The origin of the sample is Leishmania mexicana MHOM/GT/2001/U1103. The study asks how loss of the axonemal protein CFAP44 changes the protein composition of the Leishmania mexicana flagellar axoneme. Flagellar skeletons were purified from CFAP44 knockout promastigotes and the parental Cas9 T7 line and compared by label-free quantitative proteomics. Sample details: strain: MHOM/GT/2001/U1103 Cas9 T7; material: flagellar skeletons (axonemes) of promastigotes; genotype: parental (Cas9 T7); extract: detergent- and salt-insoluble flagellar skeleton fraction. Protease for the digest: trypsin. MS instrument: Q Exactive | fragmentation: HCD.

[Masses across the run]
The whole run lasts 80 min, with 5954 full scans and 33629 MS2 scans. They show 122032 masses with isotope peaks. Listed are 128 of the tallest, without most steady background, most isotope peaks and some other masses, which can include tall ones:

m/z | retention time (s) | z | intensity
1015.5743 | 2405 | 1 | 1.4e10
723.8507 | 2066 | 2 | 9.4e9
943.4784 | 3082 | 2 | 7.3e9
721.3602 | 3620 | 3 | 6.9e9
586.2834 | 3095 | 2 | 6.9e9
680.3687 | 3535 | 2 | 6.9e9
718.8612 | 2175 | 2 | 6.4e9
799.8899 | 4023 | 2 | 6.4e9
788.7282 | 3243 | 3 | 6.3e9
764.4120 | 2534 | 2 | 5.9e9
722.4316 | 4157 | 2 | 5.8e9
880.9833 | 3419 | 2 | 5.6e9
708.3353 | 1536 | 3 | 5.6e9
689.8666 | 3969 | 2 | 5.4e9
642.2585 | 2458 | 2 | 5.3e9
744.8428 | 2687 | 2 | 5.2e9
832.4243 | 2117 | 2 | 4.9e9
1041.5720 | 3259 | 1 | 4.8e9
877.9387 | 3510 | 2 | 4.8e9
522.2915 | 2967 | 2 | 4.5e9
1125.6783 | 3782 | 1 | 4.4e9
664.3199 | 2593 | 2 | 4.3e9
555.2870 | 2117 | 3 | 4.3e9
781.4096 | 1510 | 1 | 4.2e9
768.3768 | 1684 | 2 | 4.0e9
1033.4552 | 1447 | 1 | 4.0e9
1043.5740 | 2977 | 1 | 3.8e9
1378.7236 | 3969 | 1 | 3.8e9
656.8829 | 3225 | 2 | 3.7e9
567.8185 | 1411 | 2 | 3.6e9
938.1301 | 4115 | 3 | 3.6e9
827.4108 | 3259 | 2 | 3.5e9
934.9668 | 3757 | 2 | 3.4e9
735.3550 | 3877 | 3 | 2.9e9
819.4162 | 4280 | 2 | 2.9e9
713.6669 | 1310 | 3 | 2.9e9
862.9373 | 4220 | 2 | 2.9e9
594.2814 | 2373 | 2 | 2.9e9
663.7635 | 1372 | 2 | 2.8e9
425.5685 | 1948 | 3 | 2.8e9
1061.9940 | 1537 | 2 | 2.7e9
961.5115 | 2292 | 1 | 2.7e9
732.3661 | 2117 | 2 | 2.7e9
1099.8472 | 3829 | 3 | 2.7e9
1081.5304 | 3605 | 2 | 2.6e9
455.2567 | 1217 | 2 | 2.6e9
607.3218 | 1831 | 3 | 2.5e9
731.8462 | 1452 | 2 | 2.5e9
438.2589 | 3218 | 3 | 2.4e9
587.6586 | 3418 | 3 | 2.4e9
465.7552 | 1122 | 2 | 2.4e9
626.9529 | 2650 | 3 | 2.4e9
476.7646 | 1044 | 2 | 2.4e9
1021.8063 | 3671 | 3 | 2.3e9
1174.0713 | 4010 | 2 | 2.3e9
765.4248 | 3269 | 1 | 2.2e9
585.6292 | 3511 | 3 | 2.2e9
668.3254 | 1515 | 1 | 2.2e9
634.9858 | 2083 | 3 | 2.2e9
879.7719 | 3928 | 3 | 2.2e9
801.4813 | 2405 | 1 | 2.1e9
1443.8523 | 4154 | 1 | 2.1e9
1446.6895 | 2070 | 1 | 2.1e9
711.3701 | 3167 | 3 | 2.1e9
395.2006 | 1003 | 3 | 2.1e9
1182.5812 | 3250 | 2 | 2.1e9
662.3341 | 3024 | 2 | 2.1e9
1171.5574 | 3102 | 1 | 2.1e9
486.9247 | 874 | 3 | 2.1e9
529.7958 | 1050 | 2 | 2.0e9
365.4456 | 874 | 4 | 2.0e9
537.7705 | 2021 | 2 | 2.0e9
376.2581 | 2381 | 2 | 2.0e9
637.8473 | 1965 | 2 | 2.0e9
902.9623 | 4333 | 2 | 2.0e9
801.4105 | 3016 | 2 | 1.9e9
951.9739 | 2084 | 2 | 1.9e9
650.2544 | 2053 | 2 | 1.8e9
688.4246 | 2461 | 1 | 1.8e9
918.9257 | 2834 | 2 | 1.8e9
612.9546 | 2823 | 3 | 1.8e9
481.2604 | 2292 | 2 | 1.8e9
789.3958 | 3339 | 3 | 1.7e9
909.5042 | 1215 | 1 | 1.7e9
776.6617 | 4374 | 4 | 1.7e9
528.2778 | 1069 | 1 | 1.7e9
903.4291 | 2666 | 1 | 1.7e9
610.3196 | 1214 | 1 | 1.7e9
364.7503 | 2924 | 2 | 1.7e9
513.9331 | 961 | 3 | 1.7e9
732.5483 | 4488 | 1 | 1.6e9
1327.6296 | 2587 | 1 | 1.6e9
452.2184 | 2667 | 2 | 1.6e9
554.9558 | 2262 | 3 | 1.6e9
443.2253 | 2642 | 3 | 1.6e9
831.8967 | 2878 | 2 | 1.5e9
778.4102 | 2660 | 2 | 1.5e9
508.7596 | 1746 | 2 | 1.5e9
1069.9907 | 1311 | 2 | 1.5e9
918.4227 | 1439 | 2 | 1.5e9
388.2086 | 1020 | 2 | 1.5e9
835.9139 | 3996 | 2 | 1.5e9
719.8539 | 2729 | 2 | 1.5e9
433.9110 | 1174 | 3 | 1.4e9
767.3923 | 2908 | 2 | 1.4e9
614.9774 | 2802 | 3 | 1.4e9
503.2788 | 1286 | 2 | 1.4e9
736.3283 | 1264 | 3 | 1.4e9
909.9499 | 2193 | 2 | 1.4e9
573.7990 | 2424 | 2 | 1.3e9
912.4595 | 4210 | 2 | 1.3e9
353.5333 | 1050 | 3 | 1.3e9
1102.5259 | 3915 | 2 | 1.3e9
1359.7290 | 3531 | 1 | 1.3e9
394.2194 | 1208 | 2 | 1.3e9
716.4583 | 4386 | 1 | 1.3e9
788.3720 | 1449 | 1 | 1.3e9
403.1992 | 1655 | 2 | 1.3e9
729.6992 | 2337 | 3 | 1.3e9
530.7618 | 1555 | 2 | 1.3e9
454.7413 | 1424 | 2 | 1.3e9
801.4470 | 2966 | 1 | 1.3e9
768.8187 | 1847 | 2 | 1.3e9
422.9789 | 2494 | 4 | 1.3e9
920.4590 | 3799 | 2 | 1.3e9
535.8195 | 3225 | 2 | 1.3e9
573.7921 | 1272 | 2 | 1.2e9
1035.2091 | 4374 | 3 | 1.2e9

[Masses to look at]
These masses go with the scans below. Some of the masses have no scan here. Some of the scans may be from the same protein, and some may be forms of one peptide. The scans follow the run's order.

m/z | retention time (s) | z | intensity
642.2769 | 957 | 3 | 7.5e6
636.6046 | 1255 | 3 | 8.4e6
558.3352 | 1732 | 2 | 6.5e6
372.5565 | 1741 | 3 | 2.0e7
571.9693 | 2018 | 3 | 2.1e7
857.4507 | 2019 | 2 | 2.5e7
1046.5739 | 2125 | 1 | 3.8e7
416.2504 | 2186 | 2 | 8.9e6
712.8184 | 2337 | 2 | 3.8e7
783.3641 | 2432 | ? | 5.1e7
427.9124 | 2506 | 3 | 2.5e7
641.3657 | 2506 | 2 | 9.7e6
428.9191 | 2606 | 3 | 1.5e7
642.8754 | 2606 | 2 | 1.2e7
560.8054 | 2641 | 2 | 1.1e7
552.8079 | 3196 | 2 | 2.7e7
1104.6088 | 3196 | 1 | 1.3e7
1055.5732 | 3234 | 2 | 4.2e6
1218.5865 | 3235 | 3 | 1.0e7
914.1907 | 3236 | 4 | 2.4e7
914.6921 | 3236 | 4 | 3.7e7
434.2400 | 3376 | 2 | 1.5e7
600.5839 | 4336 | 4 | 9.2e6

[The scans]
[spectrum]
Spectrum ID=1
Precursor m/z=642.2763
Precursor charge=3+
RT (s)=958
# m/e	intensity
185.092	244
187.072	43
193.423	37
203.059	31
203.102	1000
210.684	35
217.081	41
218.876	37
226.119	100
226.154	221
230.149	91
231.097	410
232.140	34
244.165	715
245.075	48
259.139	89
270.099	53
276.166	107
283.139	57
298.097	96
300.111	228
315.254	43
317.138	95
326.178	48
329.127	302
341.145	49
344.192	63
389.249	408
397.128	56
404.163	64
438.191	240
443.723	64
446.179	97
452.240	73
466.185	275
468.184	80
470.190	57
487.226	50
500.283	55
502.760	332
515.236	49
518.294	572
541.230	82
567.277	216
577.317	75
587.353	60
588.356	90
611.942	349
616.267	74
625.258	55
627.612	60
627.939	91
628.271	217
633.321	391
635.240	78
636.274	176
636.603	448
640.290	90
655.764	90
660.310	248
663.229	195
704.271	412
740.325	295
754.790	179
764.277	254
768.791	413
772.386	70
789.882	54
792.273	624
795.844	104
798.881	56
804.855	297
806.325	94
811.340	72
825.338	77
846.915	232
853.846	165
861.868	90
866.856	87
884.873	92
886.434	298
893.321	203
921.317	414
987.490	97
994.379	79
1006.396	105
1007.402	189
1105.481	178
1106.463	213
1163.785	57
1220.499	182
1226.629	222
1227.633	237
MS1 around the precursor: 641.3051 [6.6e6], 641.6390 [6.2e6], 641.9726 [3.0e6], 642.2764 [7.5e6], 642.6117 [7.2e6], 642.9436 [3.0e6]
What each peak is: 187.072 = GE internal; 203.102 = ET-CO internal; 217.081 = DE-CO internal; 231.097 = ET internal; 245.075 = DE internal; 259.139 = y2-NH3; 276.166 = y2; 300.111 = b2-NH3; 317.138 = b2; 389.249 = y3; 443.723 = y7-NH3(2+); 446.179 = b3; 452.240 = y7(2+); 487.226 = TNRD internal; 500.283 = y4-H2O; 502.760 = y8(2+); 518.294 = y4; 567.277 = y9(2+); 633.321 = y5; 635.240 = a5; 636.274 = prec-H2O(3+); 636.603 = prec-NH3(3+); 660.310 = y11(2+); 663.229 = b5; 704.271 = b11(2+); 740.325 = y12(2+); 764.277 = a6; 768.791 = b12(2+); 772.386 = y6-NH3; 792.273 = b6; 795.844 = y13-H2O(2+); 804.855 = y13(2+); 825.338 = b13(2+); 866.856 = b14-H2O(2+); 886.434 = y7-NH3; 893.321 = a7; 921.317 = b7; 987.490 = y8-NH3
ID: C(cam)REC(cam)GEETNRDELTR
Est. probability: 90%

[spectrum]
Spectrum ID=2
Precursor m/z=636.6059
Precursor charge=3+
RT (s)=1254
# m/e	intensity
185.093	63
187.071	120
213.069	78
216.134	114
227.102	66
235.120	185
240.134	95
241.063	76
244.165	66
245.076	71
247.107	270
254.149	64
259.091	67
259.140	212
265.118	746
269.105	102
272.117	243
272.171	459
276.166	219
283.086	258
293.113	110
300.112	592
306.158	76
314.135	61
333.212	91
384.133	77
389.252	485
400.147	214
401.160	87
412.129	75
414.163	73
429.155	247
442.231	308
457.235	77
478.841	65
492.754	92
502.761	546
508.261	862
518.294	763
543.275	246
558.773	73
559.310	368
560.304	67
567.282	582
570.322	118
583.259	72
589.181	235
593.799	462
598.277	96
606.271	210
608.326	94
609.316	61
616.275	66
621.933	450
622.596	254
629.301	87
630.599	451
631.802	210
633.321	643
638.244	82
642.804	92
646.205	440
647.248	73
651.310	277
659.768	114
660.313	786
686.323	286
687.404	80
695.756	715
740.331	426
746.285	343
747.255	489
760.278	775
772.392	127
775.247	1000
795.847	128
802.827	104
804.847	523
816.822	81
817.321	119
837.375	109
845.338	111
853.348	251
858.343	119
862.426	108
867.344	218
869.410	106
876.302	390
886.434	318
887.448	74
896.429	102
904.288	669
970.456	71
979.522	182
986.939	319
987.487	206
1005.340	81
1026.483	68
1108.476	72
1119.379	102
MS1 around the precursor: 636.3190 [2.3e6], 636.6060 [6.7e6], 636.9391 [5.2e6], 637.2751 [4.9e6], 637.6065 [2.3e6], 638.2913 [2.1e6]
Relative to scan 1, this peptide measures about 17.01 Da lighter. The peaks in common include scan 1's y3, y4, y5, y8(2+), y9(2+), y11(2+), y12(2+) and y13(2+). Moved by the same mass, divided by the ion's charge: that scan's b5 to 646.205, b6 to 775.247, b7 to 904.288, b11(2+) to 695.756, b12(2+) to 760.278.
What each peak is: 187.071 = GE internal; 245.076 = DE internal; 259.091 = EE internal; 259.140 = y2-NH3; 272.117 = a2; 276.166 = y2; 283.086 = b2-NH3; 300.112 = b2; 389.252 = y3; 401.160 = a3; 412.129 = b3-NH3; 429.155 = b3; 502.761 = y8(2+); 518.294 = y4; 558.773 = y9-NH3(2+); 567.282 = y9(2+); 589.181 = b4; 630.599 = prec-H2O(3+); 631.802 = y10(2+); 633.321 = y5; 638.244 = b10(2+); 646.205 = b5; 651.310 = y11-H2O(2+); 660.313 = y11(2+); 695.756 = b11(2+); 740.331 = y12(2+); 747.255 = a6; 760.278 = b12(2+); 772.392 = y6-NH3; 775.247 = b6; 795.847 = y13-H2O(2+); 804.847 = y13(2+); 816.822 = b13(2+); 817.321 = b13(2+) iso1; 858.343 = b14-H2O(2+); 867.344 = b14(2+); 876.302 = a7; 886.434 = y7-NH3; 904.288 = b7; 987.487 = y8-NH3; 1005.340 = b8; 1119.379 = b9
ID: C(pyrocam)REC(cam)GEETNRDELTR
Est. probability: 75%
Next best: other 25%

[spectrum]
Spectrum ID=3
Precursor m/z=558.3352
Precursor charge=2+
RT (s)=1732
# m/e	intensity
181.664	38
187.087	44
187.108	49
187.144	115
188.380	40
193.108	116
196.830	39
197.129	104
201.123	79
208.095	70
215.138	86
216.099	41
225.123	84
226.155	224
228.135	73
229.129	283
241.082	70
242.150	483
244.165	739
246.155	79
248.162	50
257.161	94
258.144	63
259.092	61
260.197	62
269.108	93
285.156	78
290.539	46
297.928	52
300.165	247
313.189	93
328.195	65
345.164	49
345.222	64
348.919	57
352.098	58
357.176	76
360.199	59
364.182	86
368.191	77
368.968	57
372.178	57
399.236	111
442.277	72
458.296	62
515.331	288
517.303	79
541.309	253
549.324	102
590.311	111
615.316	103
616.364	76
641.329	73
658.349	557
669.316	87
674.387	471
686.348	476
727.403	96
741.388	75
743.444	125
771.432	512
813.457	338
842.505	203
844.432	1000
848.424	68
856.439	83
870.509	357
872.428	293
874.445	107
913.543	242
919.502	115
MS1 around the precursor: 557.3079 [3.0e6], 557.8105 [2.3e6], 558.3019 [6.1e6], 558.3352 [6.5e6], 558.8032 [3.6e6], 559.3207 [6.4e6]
What each peak is: 229.129 = y2-NH3; 246.155 = y2; 328.195 = y3-NH3; 345.222 = y3; 442.277 = b4; 549.324 = prec-H2O(2+); 641.329 = b6-NH3; 658.349 = b6; 674.387 = y6; 771.432 = b7; 813.457 = y7-NH3; 842.505 = a8; 870.509 = b8
ID: ATIRDTLVAR
Est. probability: 85%
Next best: other 15%

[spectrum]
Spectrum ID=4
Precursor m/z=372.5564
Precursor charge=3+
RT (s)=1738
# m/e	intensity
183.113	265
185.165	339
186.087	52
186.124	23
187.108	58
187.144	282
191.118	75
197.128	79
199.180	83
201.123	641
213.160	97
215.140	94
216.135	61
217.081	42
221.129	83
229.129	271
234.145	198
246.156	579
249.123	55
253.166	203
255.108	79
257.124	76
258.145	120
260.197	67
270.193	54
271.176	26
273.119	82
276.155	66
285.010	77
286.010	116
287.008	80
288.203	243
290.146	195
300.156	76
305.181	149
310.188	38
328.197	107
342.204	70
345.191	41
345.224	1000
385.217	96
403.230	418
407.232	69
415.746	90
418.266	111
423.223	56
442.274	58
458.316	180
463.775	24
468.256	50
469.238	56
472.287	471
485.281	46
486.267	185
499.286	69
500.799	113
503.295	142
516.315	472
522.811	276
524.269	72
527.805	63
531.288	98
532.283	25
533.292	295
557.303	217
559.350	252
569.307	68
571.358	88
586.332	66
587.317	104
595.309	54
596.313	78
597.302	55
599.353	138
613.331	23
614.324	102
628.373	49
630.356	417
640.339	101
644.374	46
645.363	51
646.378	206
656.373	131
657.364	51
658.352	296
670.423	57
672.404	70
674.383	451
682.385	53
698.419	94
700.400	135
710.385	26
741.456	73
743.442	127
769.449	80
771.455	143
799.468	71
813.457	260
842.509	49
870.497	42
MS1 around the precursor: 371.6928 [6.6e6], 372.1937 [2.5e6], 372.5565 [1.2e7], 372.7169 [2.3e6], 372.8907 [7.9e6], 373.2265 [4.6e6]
The same neutral mass as scan 3, at another charge and at about the same time. Shared peaks include scan 3's b4, b6, b8, y2, y3 and y6.
What each peak is: 229.129 = y2-NH3; 246.156 = y2; 271.176 = y5-H2O(2+); 328.197 = y3-NH3; 345.224 = y3; 385.217 = IRD internal; 407.232 = y7-NH3(2+); 415.746 = y7(2+); 442.274 = b4; 463.775 = y8-NH3(2+); 472.287 = y8(2+); 486.267 = TIRD internal; 522.811 = y9(2+); 557.303 = b5; 559.350 = y5; 630.356 = a6; 640.339 = b6-H2O; 656.373 = y6-H2O; 657.364 = y6-NH3; 658.352 = b6; 674.383 = y6; 813.457 = y7-NH3; 842.509 = a8; 870.497 = b8
ID: ATIRDTLVAR
Est. probability: 99%

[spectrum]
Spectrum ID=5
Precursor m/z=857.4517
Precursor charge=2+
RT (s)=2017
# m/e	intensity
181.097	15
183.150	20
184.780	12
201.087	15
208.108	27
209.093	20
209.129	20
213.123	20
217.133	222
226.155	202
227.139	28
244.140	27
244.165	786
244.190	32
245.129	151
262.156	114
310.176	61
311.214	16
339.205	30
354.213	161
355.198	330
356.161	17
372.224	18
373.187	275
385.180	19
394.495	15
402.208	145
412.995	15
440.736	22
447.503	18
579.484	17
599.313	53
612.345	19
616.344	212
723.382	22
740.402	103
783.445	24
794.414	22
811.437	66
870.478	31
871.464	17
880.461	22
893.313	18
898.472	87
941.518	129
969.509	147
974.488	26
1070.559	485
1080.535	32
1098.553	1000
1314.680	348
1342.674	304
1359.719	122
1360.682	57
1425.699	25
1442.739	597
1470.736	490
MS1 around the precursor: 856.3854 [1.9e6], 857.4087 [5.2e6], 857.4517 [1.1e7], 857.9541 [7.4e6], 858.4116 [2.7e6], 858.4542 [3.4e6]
What each peak is: 201.087 = AE internal; 217.133 = PF-CO internal; 226.155 = y2-H2O; 227.139 = y2-NH3; 244.165 = y2; 245.129 = PF internal; 354.213 = y3-H2O; 355.198 = y3-NH3; 372.224 = y3; 373.187 = PFQ internal; 385.180 = b4-NH3; 402.208 = b4; 440.736 = b9-H2O(2+); 599.313 = y5-NH3; 612.345 = b6; 616.344 = y5; 723.382 = b7-NH3; 740.402 = b7; 783.445 = a8; 794.414 = b8-NH3; 811.437 = b8; 870.478 = a9; 880.461 = b9-H2O; 898.472 = b9; 941.518 = a10; 969.509 = b10; 974.488 = y9; 1070.559 = a11; 1080.535 = b11-H2O; 1098.553 = b11; 1314.680 = a13; 1342.674 = b13; 1442.739 = a14; 1470.736 = b14
ID: SSARPLQASAEPFQPK
Est. probability: 99%

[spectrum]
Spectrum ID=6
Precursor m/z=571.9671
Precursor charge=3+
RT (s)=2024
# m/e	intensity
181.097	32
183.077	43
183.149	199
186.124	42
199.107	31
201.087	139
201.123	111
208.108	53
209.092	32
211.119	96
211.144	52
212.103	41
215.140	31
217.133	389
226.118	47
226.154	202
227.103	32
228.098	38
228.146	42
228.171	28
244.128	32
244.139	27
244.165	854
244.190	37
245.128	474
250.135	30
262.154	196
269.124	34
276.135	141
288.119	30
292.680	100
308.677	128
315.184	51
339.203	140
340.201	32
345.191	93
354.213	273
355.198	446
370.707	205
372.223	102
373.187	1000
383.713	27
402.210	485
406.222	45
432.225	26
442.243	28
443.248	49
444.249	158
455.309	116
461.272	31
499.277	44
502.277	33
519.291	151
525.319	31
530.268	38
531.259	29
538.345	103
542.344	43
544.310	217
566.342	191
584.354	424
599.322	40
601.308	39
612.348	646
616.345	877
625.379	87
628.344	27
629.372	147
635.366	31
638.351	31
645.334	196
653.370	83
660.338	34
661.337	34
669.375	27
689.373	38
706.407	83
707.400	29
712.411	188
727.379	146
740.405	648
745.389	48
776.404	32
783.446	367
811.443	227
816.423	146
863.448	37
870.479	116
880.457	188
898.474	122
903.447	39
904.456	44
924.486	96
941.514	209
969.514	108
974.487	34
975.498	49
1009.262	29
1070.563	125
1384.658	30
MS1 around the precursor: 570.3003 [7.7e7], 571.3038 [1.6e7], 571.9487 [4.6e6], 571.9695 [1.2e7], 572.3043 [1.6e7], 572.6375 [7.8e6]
The same neutral mass as scan 5, in a different charge state and at about the same time. The peaks in common include scan 5's b7, b8, b9, b10, y2, y3, y5 and y9.
What each peak is: 183.077 = AE-H2O internal; 183.149 = PL-CO internal; 199.107 = EP-CO internal; 201.087 = AE internal; 209.092 = EP-H2O internal; 211.144 = PL internal; 217.133 = PF-CO internal; 226.118 = QP internal; 226.154 = y2-H2O; 227.103 = EP internal; 228.098 = b3-H2O; 228.146 = AR internal; 244.165 = y2; 245.128 = PF internal; 250.135 = b5(2+); 276.135 = FQ internal; 288.119 = SAE internal; 308.677 = y5(2+); 339.203 = PLQ internal; 354.213 = y3-H2O; 355.198 = y3-NH3; 370.707 = b7(2+); 372.223 = y3; 373.187 = PFQ internal; 402.210 = b4; 406.222 = b8(2+); 519.291 = y4; 584.354 = a6; 599.322 = y5-NH3; 612.348 = b6; 616.345 = y5; 712.411 = a7; 727.379 = y6-H2O; 740.405 = b7; 745.389 = y6; 783.446 = a8; 811.443 = b8; 816.423 = y7; 870.479 = a9; 880.457 = b9-H2O; 898.474 = b9; 903.447 = y8; 904.456 = y8 iso1; 941.514 = a10; 969.514 = b10; 974.487 = y9
ID: SSARPLQASAEPFQPK
Est. probability: 99%

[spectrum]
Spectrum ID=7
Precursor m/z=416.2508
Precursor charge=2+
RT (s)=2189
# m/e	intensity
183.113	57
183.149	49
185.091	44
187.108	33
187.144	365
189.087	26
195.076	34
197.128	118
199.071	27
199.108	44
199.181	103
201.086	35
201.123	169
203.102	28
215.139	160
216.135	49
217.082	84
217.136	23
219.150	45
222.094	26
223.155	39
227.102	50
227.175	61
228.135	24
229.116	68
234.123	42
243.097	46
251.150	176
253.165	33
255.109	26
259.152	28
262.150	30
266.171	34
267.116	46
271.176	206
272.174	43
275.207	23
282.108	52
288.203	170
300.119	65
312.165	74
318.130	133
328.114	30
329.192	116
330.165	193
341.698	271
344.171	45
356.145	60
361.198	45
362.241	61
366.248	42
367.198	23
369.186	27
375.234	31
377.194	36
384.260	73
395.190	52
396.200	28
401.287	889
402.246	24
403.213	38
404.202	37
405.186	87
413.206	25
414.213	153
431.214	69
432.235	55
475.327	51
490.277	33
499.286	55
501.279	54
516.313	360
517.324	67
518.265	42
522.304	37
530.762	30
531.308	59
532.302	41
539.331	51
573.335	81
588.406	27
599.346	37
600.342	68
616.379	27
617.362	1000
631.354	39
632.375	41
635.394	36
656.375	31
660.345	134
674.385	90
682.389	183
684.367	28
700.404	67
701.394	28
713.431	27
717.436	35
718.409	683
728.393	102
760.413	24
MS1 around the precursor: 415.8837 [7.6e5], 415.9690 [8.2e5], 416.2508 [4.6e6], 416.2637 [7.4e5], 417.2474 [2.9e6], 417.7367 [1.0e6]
What each peak is: 185.091 = TT-H2O internal; 187.144 = a2; 189.087 = TD-CO internal; 197.128 = b2-H2O; 199.071 = TD-H2O internal; 199.181 = LI-CO internal; 201.123 = DL-CO internal; 203.102 = TT internal; 215.139 = b2; 217.082 = TD internal; 227.175 = LI internal; 229.116 = DL internal; 271.176 = y2-NH3; 288.203 = y2; 300.119 = TTD-H2O internal; 318.130 = TTD internal; 330.165 = TDL internal; 384.260 = y3-NH3; 401.287 = y3; 413.206 = b4-H2O; 431.214 = b4; 499.286 = y4-NH3; 516.313 = y4; 599.346 = y5-H2O; 617.362 = y5; 700.404 = y6-H2O; 718.409 = y6
ID: LTTDLIR
Est. probability: 99%

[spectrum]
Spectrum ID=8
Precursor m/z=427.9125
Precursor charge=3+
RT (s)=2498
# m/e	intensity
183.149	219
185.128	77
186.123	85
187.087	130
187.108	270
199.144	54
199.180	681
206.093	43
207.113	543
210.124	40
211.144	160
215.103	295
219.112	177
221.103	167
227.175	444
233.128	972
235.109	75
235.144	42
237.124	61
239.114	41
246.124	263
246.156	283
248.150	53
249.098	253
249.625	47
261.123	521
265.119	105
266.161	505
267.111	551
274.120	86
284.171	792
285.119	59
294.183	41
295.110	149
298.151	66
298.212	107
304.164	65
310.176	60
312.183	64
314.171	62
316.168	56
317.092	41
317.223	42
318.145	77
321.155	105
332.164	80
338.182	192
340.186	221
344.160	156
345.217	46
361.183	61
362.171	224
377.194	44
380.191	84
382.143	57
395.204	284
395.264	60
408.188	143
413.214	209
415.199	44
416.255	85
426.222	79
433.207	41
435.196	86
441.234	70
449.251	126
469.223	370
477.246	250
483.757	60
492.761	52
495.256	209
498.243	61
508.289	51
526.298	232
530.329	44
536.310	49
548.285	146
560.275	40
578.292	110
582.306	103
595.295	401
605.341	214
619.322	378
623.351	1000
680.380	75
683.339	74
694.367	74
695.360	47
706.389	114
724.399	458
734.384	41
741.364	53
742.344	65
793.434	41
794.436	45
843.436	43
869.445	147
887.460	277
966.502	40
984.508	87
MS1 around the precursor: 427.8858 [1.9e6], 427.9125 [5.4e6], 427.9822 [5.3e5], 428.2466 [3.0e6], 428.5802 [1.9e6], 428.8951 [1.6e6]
What each peak is: 199.180 = a2; 207.113 = y3(2+); 227.175 = b2; 266.161 = y2-H2O; 284.171 = y2; 298.212 = b3; 312.183 = y5(2+); 340.186 = PLE internal; 344.160 = PYT-H2O internal; 362.171 = PYT internal; 380.191 = LEH internal; 395.204 = y3-H2O; 395.264 = b4; 413.214 = y3; 433.207 = APYT internal; 441.234 = TPLE internal; 477.246 = PLEH internal; 483.757 = y8-H2O(2+); 492.761 = y8(2+); 508.289 = y4-H2O; 526.298 = y4; 605.341 = y5-H2O; 623.351 = y5; 706.389 = y6-H2O; 724.399 = y6; 869.445 = y7-H2O; 887.460 = y7; 966.502 = y8-H2O; 984.508 = y8
ID: ILAPYTPLEHK
Est. probability: 99%

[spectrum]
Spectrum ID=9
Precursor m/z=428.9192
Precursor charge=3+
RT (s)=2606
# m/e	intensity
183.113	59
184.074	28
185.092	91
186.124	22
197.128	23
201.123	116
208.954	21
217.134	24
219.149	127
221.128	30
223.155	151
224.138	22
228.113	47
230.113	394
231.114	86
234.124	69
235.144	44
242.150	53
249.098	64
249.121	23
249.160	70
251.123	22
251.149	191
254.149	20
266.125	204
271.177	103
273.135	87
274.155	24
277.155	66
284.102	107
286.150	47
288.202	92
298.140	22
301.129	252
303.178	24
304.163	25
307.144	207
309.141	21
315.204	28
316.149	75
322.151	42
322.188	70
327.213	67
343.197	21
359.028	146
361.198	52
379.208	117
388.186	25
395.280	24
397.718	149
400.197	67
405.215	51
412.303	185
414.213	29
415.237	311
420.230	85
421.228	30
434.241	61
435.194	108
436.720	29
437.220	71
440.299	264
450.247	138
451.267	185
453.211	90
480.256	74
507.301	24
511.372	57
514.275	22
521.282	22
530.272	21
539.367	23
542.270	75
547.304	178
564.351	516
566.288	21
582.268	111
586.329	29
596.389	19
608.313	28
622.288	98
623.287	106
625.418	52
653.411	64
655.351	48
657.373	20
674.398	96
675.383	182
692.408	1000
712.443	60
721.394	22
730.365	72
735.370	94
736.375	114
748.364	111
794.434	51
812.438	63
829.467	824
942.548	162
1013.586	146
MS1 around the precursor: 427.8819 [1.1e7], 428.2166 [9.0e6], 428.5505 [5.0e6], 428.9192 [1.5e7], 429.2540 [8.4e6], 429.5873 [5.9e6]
What each peak is: 183.113 = b2-H2O; 201.123 = b2; 223.155 = LH-CO internal; 230.113 = SAA internal; 242.150 = QL internal; 249.160 = LY-CO internal; 251.149 = LH internal; 254.149 = b3-H2O; 266.125 = HQ internal; 271.177 = y2-NH3; 277.155 = LY internal; 288.202 = y2; 315.204 = a4; 322.188 = ALH internal; 343.197 = b4; 361.198 = b7(2+); 379.208 = LHQ internal; 405.215 = QLY internal; 415.237 = y6(2+); 434.241 = y3-NH3; 450.247 = ALHQ internal; 451.267 = y3; 507.301 = y8(2+); 542.270 = HQLY internal; 547.304 = b10-NH3(2+); 564.351 = y4; 586.329 = y10(2+); 675.383 = y5-NH3; 692.408 = y5; 721.394 = b7; 812.438 = y6-NH3; 829.467 = y6; 942.548 = y7; 1013.586 = y8
ID: ISAALHQLYLR
Est. probability: 99%

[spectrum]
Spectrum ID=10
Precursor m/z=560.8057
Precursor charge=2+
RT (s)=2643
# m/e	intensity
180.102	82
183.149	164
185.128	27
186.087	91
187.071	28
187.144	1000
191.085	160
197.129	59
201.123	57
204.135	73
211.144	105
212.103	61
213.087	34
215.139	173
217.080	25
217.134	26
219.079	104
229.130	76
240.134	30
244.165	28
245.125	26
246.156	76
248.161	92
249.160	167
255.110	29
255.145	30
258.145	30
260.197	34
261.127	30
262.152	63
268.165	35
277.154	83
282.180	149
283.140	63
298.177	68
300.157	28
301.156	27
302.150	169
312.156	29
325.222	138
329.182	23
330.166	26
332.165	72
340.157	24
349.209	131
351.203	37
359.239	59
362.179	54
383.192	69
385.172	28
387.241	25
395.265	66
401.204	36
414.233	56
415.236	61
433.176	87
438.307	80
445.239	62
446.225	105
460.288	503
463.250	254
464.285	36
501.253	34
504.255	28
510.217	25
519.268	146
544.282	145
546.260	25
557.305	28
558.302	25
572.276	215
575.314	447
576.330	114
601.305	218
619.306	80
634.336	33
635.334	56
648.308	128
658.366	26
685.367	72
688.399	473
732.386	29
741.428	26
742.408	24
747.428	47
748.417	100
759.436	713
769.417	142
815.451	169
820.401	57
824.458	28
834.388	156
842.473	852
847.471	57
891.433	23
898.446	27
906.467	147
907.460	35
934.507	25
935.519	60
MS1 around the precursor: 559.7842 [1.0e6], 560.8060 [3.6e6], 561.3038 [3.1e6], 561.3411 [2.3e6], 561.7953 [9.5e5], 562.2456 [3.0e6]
What each peak is: 187.144 = a2; 197.129 = b2-H2O; 215.139 = b2; 229.130 = y2-NH3; 246.156 = y2; 298.177 = b3-CH4SO; 300.157 = ALD internal; 312.156 = LDT-H2O internal; 330.166 = LDT internal; 332.165 = LM(ox)A internal; 359.239 = y3; 362.179 = b3; 401.204 = ALDT internal; 460.288 = y4; 557.305 = y5-H2O; 575.314 = y5; 688.399 = y6; 741.428 = y7-H2O; 742.408 = y7-NH3; 759.436 = y7; 842.473 = y8-CH4SO; 906.467 = y8
ID: TLM(ox)ALDTIAR
Est. probability: 99%

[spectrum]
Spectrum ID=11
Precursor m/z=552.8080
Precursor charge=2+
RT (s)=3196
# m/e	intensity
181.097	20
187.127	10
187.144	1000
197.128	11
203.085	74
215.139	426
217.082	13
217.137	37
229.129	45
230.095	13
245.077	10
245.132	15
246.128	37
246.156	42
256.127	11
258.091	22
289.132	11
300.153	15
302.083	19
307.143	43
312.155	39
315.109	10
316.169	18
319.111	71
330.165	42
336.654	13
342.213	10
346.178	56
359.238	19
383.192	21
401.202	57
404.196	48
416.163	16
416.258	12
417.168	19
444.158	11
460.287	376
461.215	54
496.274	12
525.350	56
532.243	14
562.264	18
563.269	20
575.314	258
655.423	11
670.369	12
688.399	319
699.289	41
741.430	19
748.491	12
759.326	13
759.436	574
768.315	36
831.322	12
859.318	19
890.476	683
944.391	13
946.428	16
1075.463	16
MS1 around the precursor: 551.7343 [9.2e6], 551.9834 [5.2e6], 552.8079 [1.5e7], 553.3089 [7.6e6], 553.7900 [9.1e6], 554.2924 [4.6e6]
Against scan 10, this peptide measures about 16.00 Da lighter. The peaks in common include scan 10's b2, y2, y3, y4, y5, y6 and y7. Shifted by that mass: that scan's b3 to 346.178, y8 to 890.476.
What each peak is: 187.144 = a2; 197.128 = b2-H2O; 203.085 = MA internal; 215.139 = b2; 217.082 = DT internal; 217.137 = LM-CO internal; 229.129 = y2-NH3; 245.132 = LM internal; 246.156 = y2; 300.153 = ALD internal; 312.155 = LDT-H2O internal; 316.169 = LMA internal; 330.165 = LDT internal; 342.213 = y3-NH3; 346.178 = b3; 359.238 = y3; 401.202 = ALDT internal; 460.287 = y4; 575.314 = y5; 688.399 = y6; 741.430 = y7-H2O; 759.436 = y7; 890.476 = y8
ID: TLMALDTIAR
Est. probability: 99%

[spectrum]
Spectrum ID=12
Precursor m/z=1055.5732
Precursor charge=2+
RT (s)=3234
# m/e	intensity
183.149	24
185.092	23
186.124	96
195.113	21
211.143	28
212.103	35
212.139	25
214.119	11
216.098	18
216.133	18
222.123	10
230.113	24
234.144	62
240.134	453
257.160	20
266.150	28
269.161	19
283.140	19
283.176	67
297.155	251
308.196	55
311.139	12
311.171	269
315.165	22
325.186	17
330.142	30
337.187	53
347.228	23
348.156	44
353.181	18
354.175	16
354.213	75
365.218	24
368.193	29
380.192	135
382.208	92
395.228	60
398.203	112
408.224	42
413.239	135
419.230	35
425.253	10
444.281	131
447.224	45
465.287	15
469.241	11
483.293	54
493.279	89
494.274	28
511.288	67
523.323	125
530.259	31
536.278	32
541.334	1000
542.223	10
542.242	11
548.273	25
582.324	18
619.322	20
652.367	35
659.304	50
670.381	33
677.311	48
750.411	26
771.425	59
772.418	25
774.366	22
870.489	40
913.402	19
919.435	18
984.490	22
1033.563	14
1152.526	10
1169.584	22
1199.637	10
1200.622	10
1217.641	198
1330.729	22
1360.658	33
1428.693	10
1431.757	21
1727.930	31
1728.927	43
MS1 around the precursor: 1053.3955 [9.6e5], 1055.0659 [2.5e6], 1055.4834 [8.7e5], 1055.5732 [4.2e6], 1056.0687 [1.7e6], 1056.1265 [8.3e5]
What each peak is: 183.149 = LP-CO internal; 185.092 = PS internal; 195.113 = PP internal; 211.143 = LP internal; 212.103 = QT-H2O internal; 212.139 = a3; 216.133 = y2-H2O; 222.123 = b3-H2O; 230.113 = QT internal; 234.144 = y2; 240.134 = b3; 283.176 = a4; 297.155 = PAQ internal; 308.196 = PPL internal; 311.171 = b4; 330.142 = PSY-H2O internal; 337.187 = PAAP internal; 347.228 = y3; 348.156 = PSY internal; 354.213 = a5; 368.193 = APAQ internal; 382.208 = b5; 395.228 = PPLS internal; 398.203 = PAQT internal; 408.224 = PAAPA internal; 444.281 = y4; 447.224 = PSYV internal; 511.288 = PAQTL internal; 523.323 = y5-H2O; 536.278 = PAAPAQ internal; 541.334 = y5; 548.273 = PSYVT internal; 652.367 = y6-H2O; 670.381 = y6; 677.311 = PSYVTE internal; 771.425 = y7; 870.489 = y8; 1033.563 = y9; 1199.637 = y11-H2O; 1200.622 = y11-NH3; 1217.641 = y11; 1330.729 = y12; 1727.930 = y16; 1728.927 = y16 iso1
ID: AAPAAPAQTLPSYVTEPPLSK at M+1
Est. probability: 98%

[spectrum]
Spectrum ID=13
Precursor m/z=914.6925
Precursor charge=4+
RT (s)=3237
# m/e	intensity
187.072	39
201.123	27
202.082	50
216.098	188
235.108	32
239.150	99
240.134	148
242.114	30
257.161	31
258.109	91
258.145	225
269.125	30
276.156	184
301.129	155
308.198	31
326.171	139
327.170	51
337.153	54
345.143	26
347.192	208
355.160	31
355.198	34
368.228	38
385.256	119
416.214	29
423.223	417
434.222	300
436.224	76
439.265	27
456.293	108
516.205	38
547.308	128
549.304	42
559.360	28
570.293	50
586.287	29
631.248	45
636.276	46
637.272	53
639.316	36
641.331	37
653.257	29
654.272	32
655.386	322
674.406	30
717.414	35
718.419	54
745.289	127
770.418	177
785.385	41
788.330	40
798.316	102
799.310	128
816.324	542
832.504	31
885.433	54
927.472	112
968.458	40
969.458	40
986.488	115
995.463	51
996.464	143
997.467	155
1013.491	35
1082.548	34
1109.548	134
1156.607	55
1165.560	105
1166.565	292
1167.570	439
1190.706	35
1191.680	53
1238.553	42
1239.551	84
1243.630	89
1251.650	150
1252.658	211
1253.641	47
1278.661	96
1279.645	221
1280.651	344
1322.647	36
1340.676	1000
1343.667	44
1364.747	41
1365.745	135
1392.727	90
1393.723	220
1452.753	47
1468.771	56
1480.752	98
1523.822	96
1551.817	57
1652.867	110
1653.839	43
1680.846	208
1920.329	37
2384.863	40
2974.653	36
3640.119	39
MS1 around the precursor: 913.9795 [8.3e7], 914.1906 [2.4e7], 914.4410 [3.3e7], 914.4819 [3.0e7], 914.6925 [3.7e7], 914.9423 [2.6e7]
What each peak is: 240.134 = SGL-H2O internal; 242.114 = PSG internal; 258.109 = DAA internal; 258.145 = SGL internal; 301.129 = b2; 308.198 = PPL internal; 326.171 = PLD internal; 345.143 = DAAS internal; 355.198 = PSGL internal; 368.228 = y3-NH3; 385.256 = y3; 423.223 = PPLD internal; 434.222 = y8-H2O(2+); 439.265 = y4-NH3; 456.293 = y4; 570.293 = y11-NH3(2+); 631.248 = b5; 655.386 = y6; 745.289 = b6; 770.418 = y7; 788.330 = a7; 798.316 = b7-H2O; 799.310 = b7-NH3; 816.324 = b7; 885.433 = y8; 969.458 = y9-NH3; 986.488 = y9; 1082.548 = y10-NH3; 1156.607 = y11; 1238.553 = b11; 1239.551 = b11 iso1; 1243.630 = y12; 1322.647 = y25(2+); 1340.676 = y13; 1468.771 = y14
ID: YHSNENAPPLDFSQLDAASQKPSGLTDDAQAPIR at M+2
Est. probability: 75%
Next best: YHSNENAPPLDFSQ(deam)LDAASQKPSGLTDDAQAPIR at M+1 10%; other 15%

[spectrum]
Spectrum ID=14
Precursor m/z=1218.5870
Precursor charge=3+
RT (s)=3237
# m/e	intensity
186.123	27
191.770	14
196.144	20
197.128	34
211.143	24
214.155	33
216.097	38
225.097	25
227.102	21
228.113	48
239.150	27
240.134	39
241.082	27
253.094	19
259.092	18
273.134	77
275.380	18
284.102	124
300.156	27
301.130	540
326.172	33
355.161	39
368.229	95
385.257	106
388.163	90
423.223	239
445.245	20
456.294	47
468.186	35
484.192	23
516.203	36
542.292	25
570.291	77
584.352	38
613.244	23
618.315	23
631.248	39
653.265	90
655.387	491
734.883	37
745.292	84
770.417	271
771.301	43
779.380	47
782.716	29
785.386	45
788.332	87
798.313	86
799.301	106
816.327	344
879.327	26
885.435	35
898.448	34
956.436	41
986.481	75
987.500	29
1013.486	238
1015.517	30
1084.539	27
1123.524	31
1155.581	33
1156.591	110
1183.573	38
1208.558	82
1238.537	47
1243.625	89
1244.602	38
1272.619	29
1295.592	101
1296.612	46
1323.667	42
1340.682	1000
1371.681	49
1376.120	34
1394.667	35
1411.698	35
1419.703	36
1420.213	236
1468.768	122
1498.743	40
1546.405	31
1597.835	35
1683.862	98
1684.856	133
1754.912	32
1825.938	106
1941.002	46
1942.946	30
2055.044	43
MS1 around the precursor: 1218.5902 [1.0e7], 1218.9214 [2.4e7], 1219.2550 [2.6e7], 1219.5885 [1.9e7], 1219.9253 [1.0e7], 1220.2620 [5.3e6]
What each peak is: 211.143 = PL internal; 216.097 = SQ internal; 225.097 = HS internal; 273.134 = a2; 300.156 = LDA internal; 301.130 = b2; 326.172 = PLD internal; 368.229 = y3-NH3; 385.257 = y3; 388.163 = b3; 423.223 = PPLD internal; 456.294 = y4; 468.186 = HSNE internal; 484.192 = b4-H2O; 570.291 = y11-NH3(2+); 584.352 = y5; 613.244 = b5-H2O; 631.248 = b5; 655.387 = y6; 734.883 = y14(2+); 745.292 = b6; 770.417 = y7; 788.332 = a7; 798.313 = b7-H2O; 799.301 = b7-NH3; 816.327 = b7; 885.435 = y8; 986.481 = y9; 1123.524 = b10; 1156.591 = y11; 1238.537 = b11; 1243.625 = y12; 1323.667 = y13-NH3; 1340.682 = y13; 1419.703 = y27(2+); 1468.768 = y14; 1683.862 = y16; 1684.856 = y16 iso1; 1754.912 = y17; 1825.938 = y18; 1941.002 = y19
ID: YHSNENAPPLDFSQLDAASQKPSGLTDDAQAPIR
Est. probability: 99%

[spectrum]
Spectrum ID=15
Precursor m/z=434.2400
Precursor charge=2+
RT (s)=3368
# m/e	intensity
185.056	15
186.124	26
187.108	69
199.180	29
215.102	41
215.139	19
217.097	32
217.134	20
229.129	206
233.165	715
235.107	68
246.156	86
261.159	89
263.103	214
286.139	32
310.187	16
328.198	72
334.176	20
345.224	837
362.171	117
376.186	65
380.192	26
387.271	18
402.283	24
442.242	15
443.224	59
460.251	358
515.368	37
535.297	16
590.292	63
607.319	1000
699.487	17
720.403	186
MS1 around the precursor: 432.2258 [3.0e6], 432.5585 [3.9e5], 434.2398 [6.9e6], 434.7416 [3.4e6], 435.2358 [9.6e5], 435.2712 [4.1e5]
What each peak is: 187.108 = DV-CO internal; 215.102 = DV internal; 229.129 = y2-NH3; 233.165 = a2; 235.107 = FD-CO internal; 246.156 = y2; 261.159 = b2; 263.103 = FD internal; 286.139 = DVA internal; 328.198 = y3-NH3; 345.224 = y3; 362.171 = FDV internal; 376.186 = LFD internal; 442.242 = y4-H2O; 443.224 = y4-NH3; 460.251 = y4; 590.292 = y5-NH3; 607.319 = y5; 720.403 = y6
ID: FLFDVAR
Est. probability: 99%

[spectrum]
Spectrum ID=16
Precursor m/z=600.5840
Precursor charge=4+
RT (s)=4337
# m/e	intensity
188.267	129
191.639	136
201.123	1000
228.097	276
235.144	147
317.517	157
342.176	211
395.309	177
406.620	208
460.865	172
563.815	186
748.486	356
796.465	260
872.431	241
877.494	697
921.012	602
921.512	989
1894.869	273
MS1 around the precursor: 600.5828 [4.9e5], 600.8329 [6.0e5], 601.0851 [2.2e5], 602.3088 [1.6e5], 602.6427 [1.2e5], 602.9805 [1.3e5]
What each peak is: 201.123 = b2; 748.486 = y6; 877.494 = y14(2+); 921.012 = y15(2+); 921.512 = y15(2+) iso1
ID: SLASSLSYVMVRDELPLLLHR
Est. probability: 60%
Next best: other 40%

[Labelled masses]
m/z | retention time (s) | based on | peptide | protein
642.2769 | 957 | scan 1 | C(cam)REC(cam)GEETNRDELTR | CCR4-NOT transcription complex subunit 1 (E9AV48)
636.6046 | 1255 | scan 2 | C(pyrocam)REC(cam)GEETNRDELTR (uncertain) | CCR4-NOT transcription complex subunit 1 (E9AV48), if the peptide is right
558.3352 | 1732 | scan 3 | ATIRDTLVAR | CCR4-NOT transcription complex subunit 1 (E9AV48)
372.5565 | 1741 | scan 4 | ATIRDTLVAR | CCR4-NOT transcription complex subunit 1 (E9AV48)
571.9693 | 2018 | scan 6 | SSARPLQASAEPFQPK | CCR4-NOT transcription complex subunit 1 (E9AV48)
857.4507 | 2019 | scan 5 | SSARPLQASAEPFQPK | CCR4-NOT transcription complex subunit 1 (E9AV48)
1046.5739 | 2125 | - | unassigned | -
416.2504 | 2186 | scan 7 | LTTDLIR | CCR4-NOT transcription complex subunit 1 (E9AV48)
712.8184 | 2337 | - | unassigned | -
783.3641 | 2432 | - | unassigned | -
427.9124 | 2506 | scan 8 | ILAPYTPLEHK | CCR4-NOT transcription complex subunit 1 (E9AV48)
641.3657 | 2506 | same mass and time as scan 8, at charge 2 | ILAPYTPLEHK | CCR4-NOT transcription complex subunit 1 (E9AV48)
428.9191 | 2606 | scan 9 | ISAALHQLYLR | CCR4-NOT transcription complex subunit 1 (E9AV48)
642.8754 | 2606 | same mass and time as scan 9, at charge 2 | ISAALHQLYLR | CCR4-NOT transcription complex subunit 1 (E9AV48)
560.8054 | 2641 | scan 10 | TLM(ox)ALDTIAR | CCR4-NOT transcription complex subunit 1 (E9AV48)
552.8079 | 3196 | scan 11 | TLMALDTIAR | CCR4-NOT transcription complex subunit 1 (E9AV48)
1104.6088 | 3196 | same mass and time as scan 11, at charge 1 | TLMALDTIAR | CCR4-NOT transcription complex subunit 1 (E9AV48)
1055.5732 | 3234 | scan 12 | AAPAAPAQTLPSYVTEPPLSK at M+1 | CCR4-NOT transcription complex subunit 1 (E9AV48)
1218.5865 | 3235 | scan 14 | YHSNENAPPLDFSQLDAASQKPSGLTDDAQAPIR | CCR4-NOT transcription complex subunit 1 (E9AV48)
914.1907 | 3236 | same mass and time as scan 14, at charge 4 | YHSNENAPPLDFSQLDAASQKPSGLTDDAQAPIR | CCR4-NOT transcription complex subunit 1 (E9AV48)
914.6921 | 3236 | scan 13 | YHSNENAPPLDFSQLDAASQKPSGLTDDAQAPIR at M+2 (uncertain) | CCR4-NOT transcription complex subunit 1 (E9AV48)
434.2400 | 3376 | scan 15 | FLFDVAR | CCR4-NOT transcription complex subunit 1 (E9AV48)
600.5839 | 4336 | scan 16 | SLASSLSYVMVRDELPLLLHR (uncertain) | CCR4-NOT transcription complex subunit 1 (E9AV48), if the peptide is right

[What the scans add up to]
- Scans 1, 3, 4, 5, 6, 7, 8, 9, 10, 11, 12, 13, 14 and 15: 10 peptides of CCR4-NOT transcription complex subunit 1 (LMXM_21_0800, E9AV48). These scans cover residues 1114-1129, 1267-1287, 1311-1317, 1390-1423, 1505-1515, 1520-1534, 1548-1554, 1604-1613 and 1619-1639 of its 2253 residues. Scans 2 and 16 may belong here too.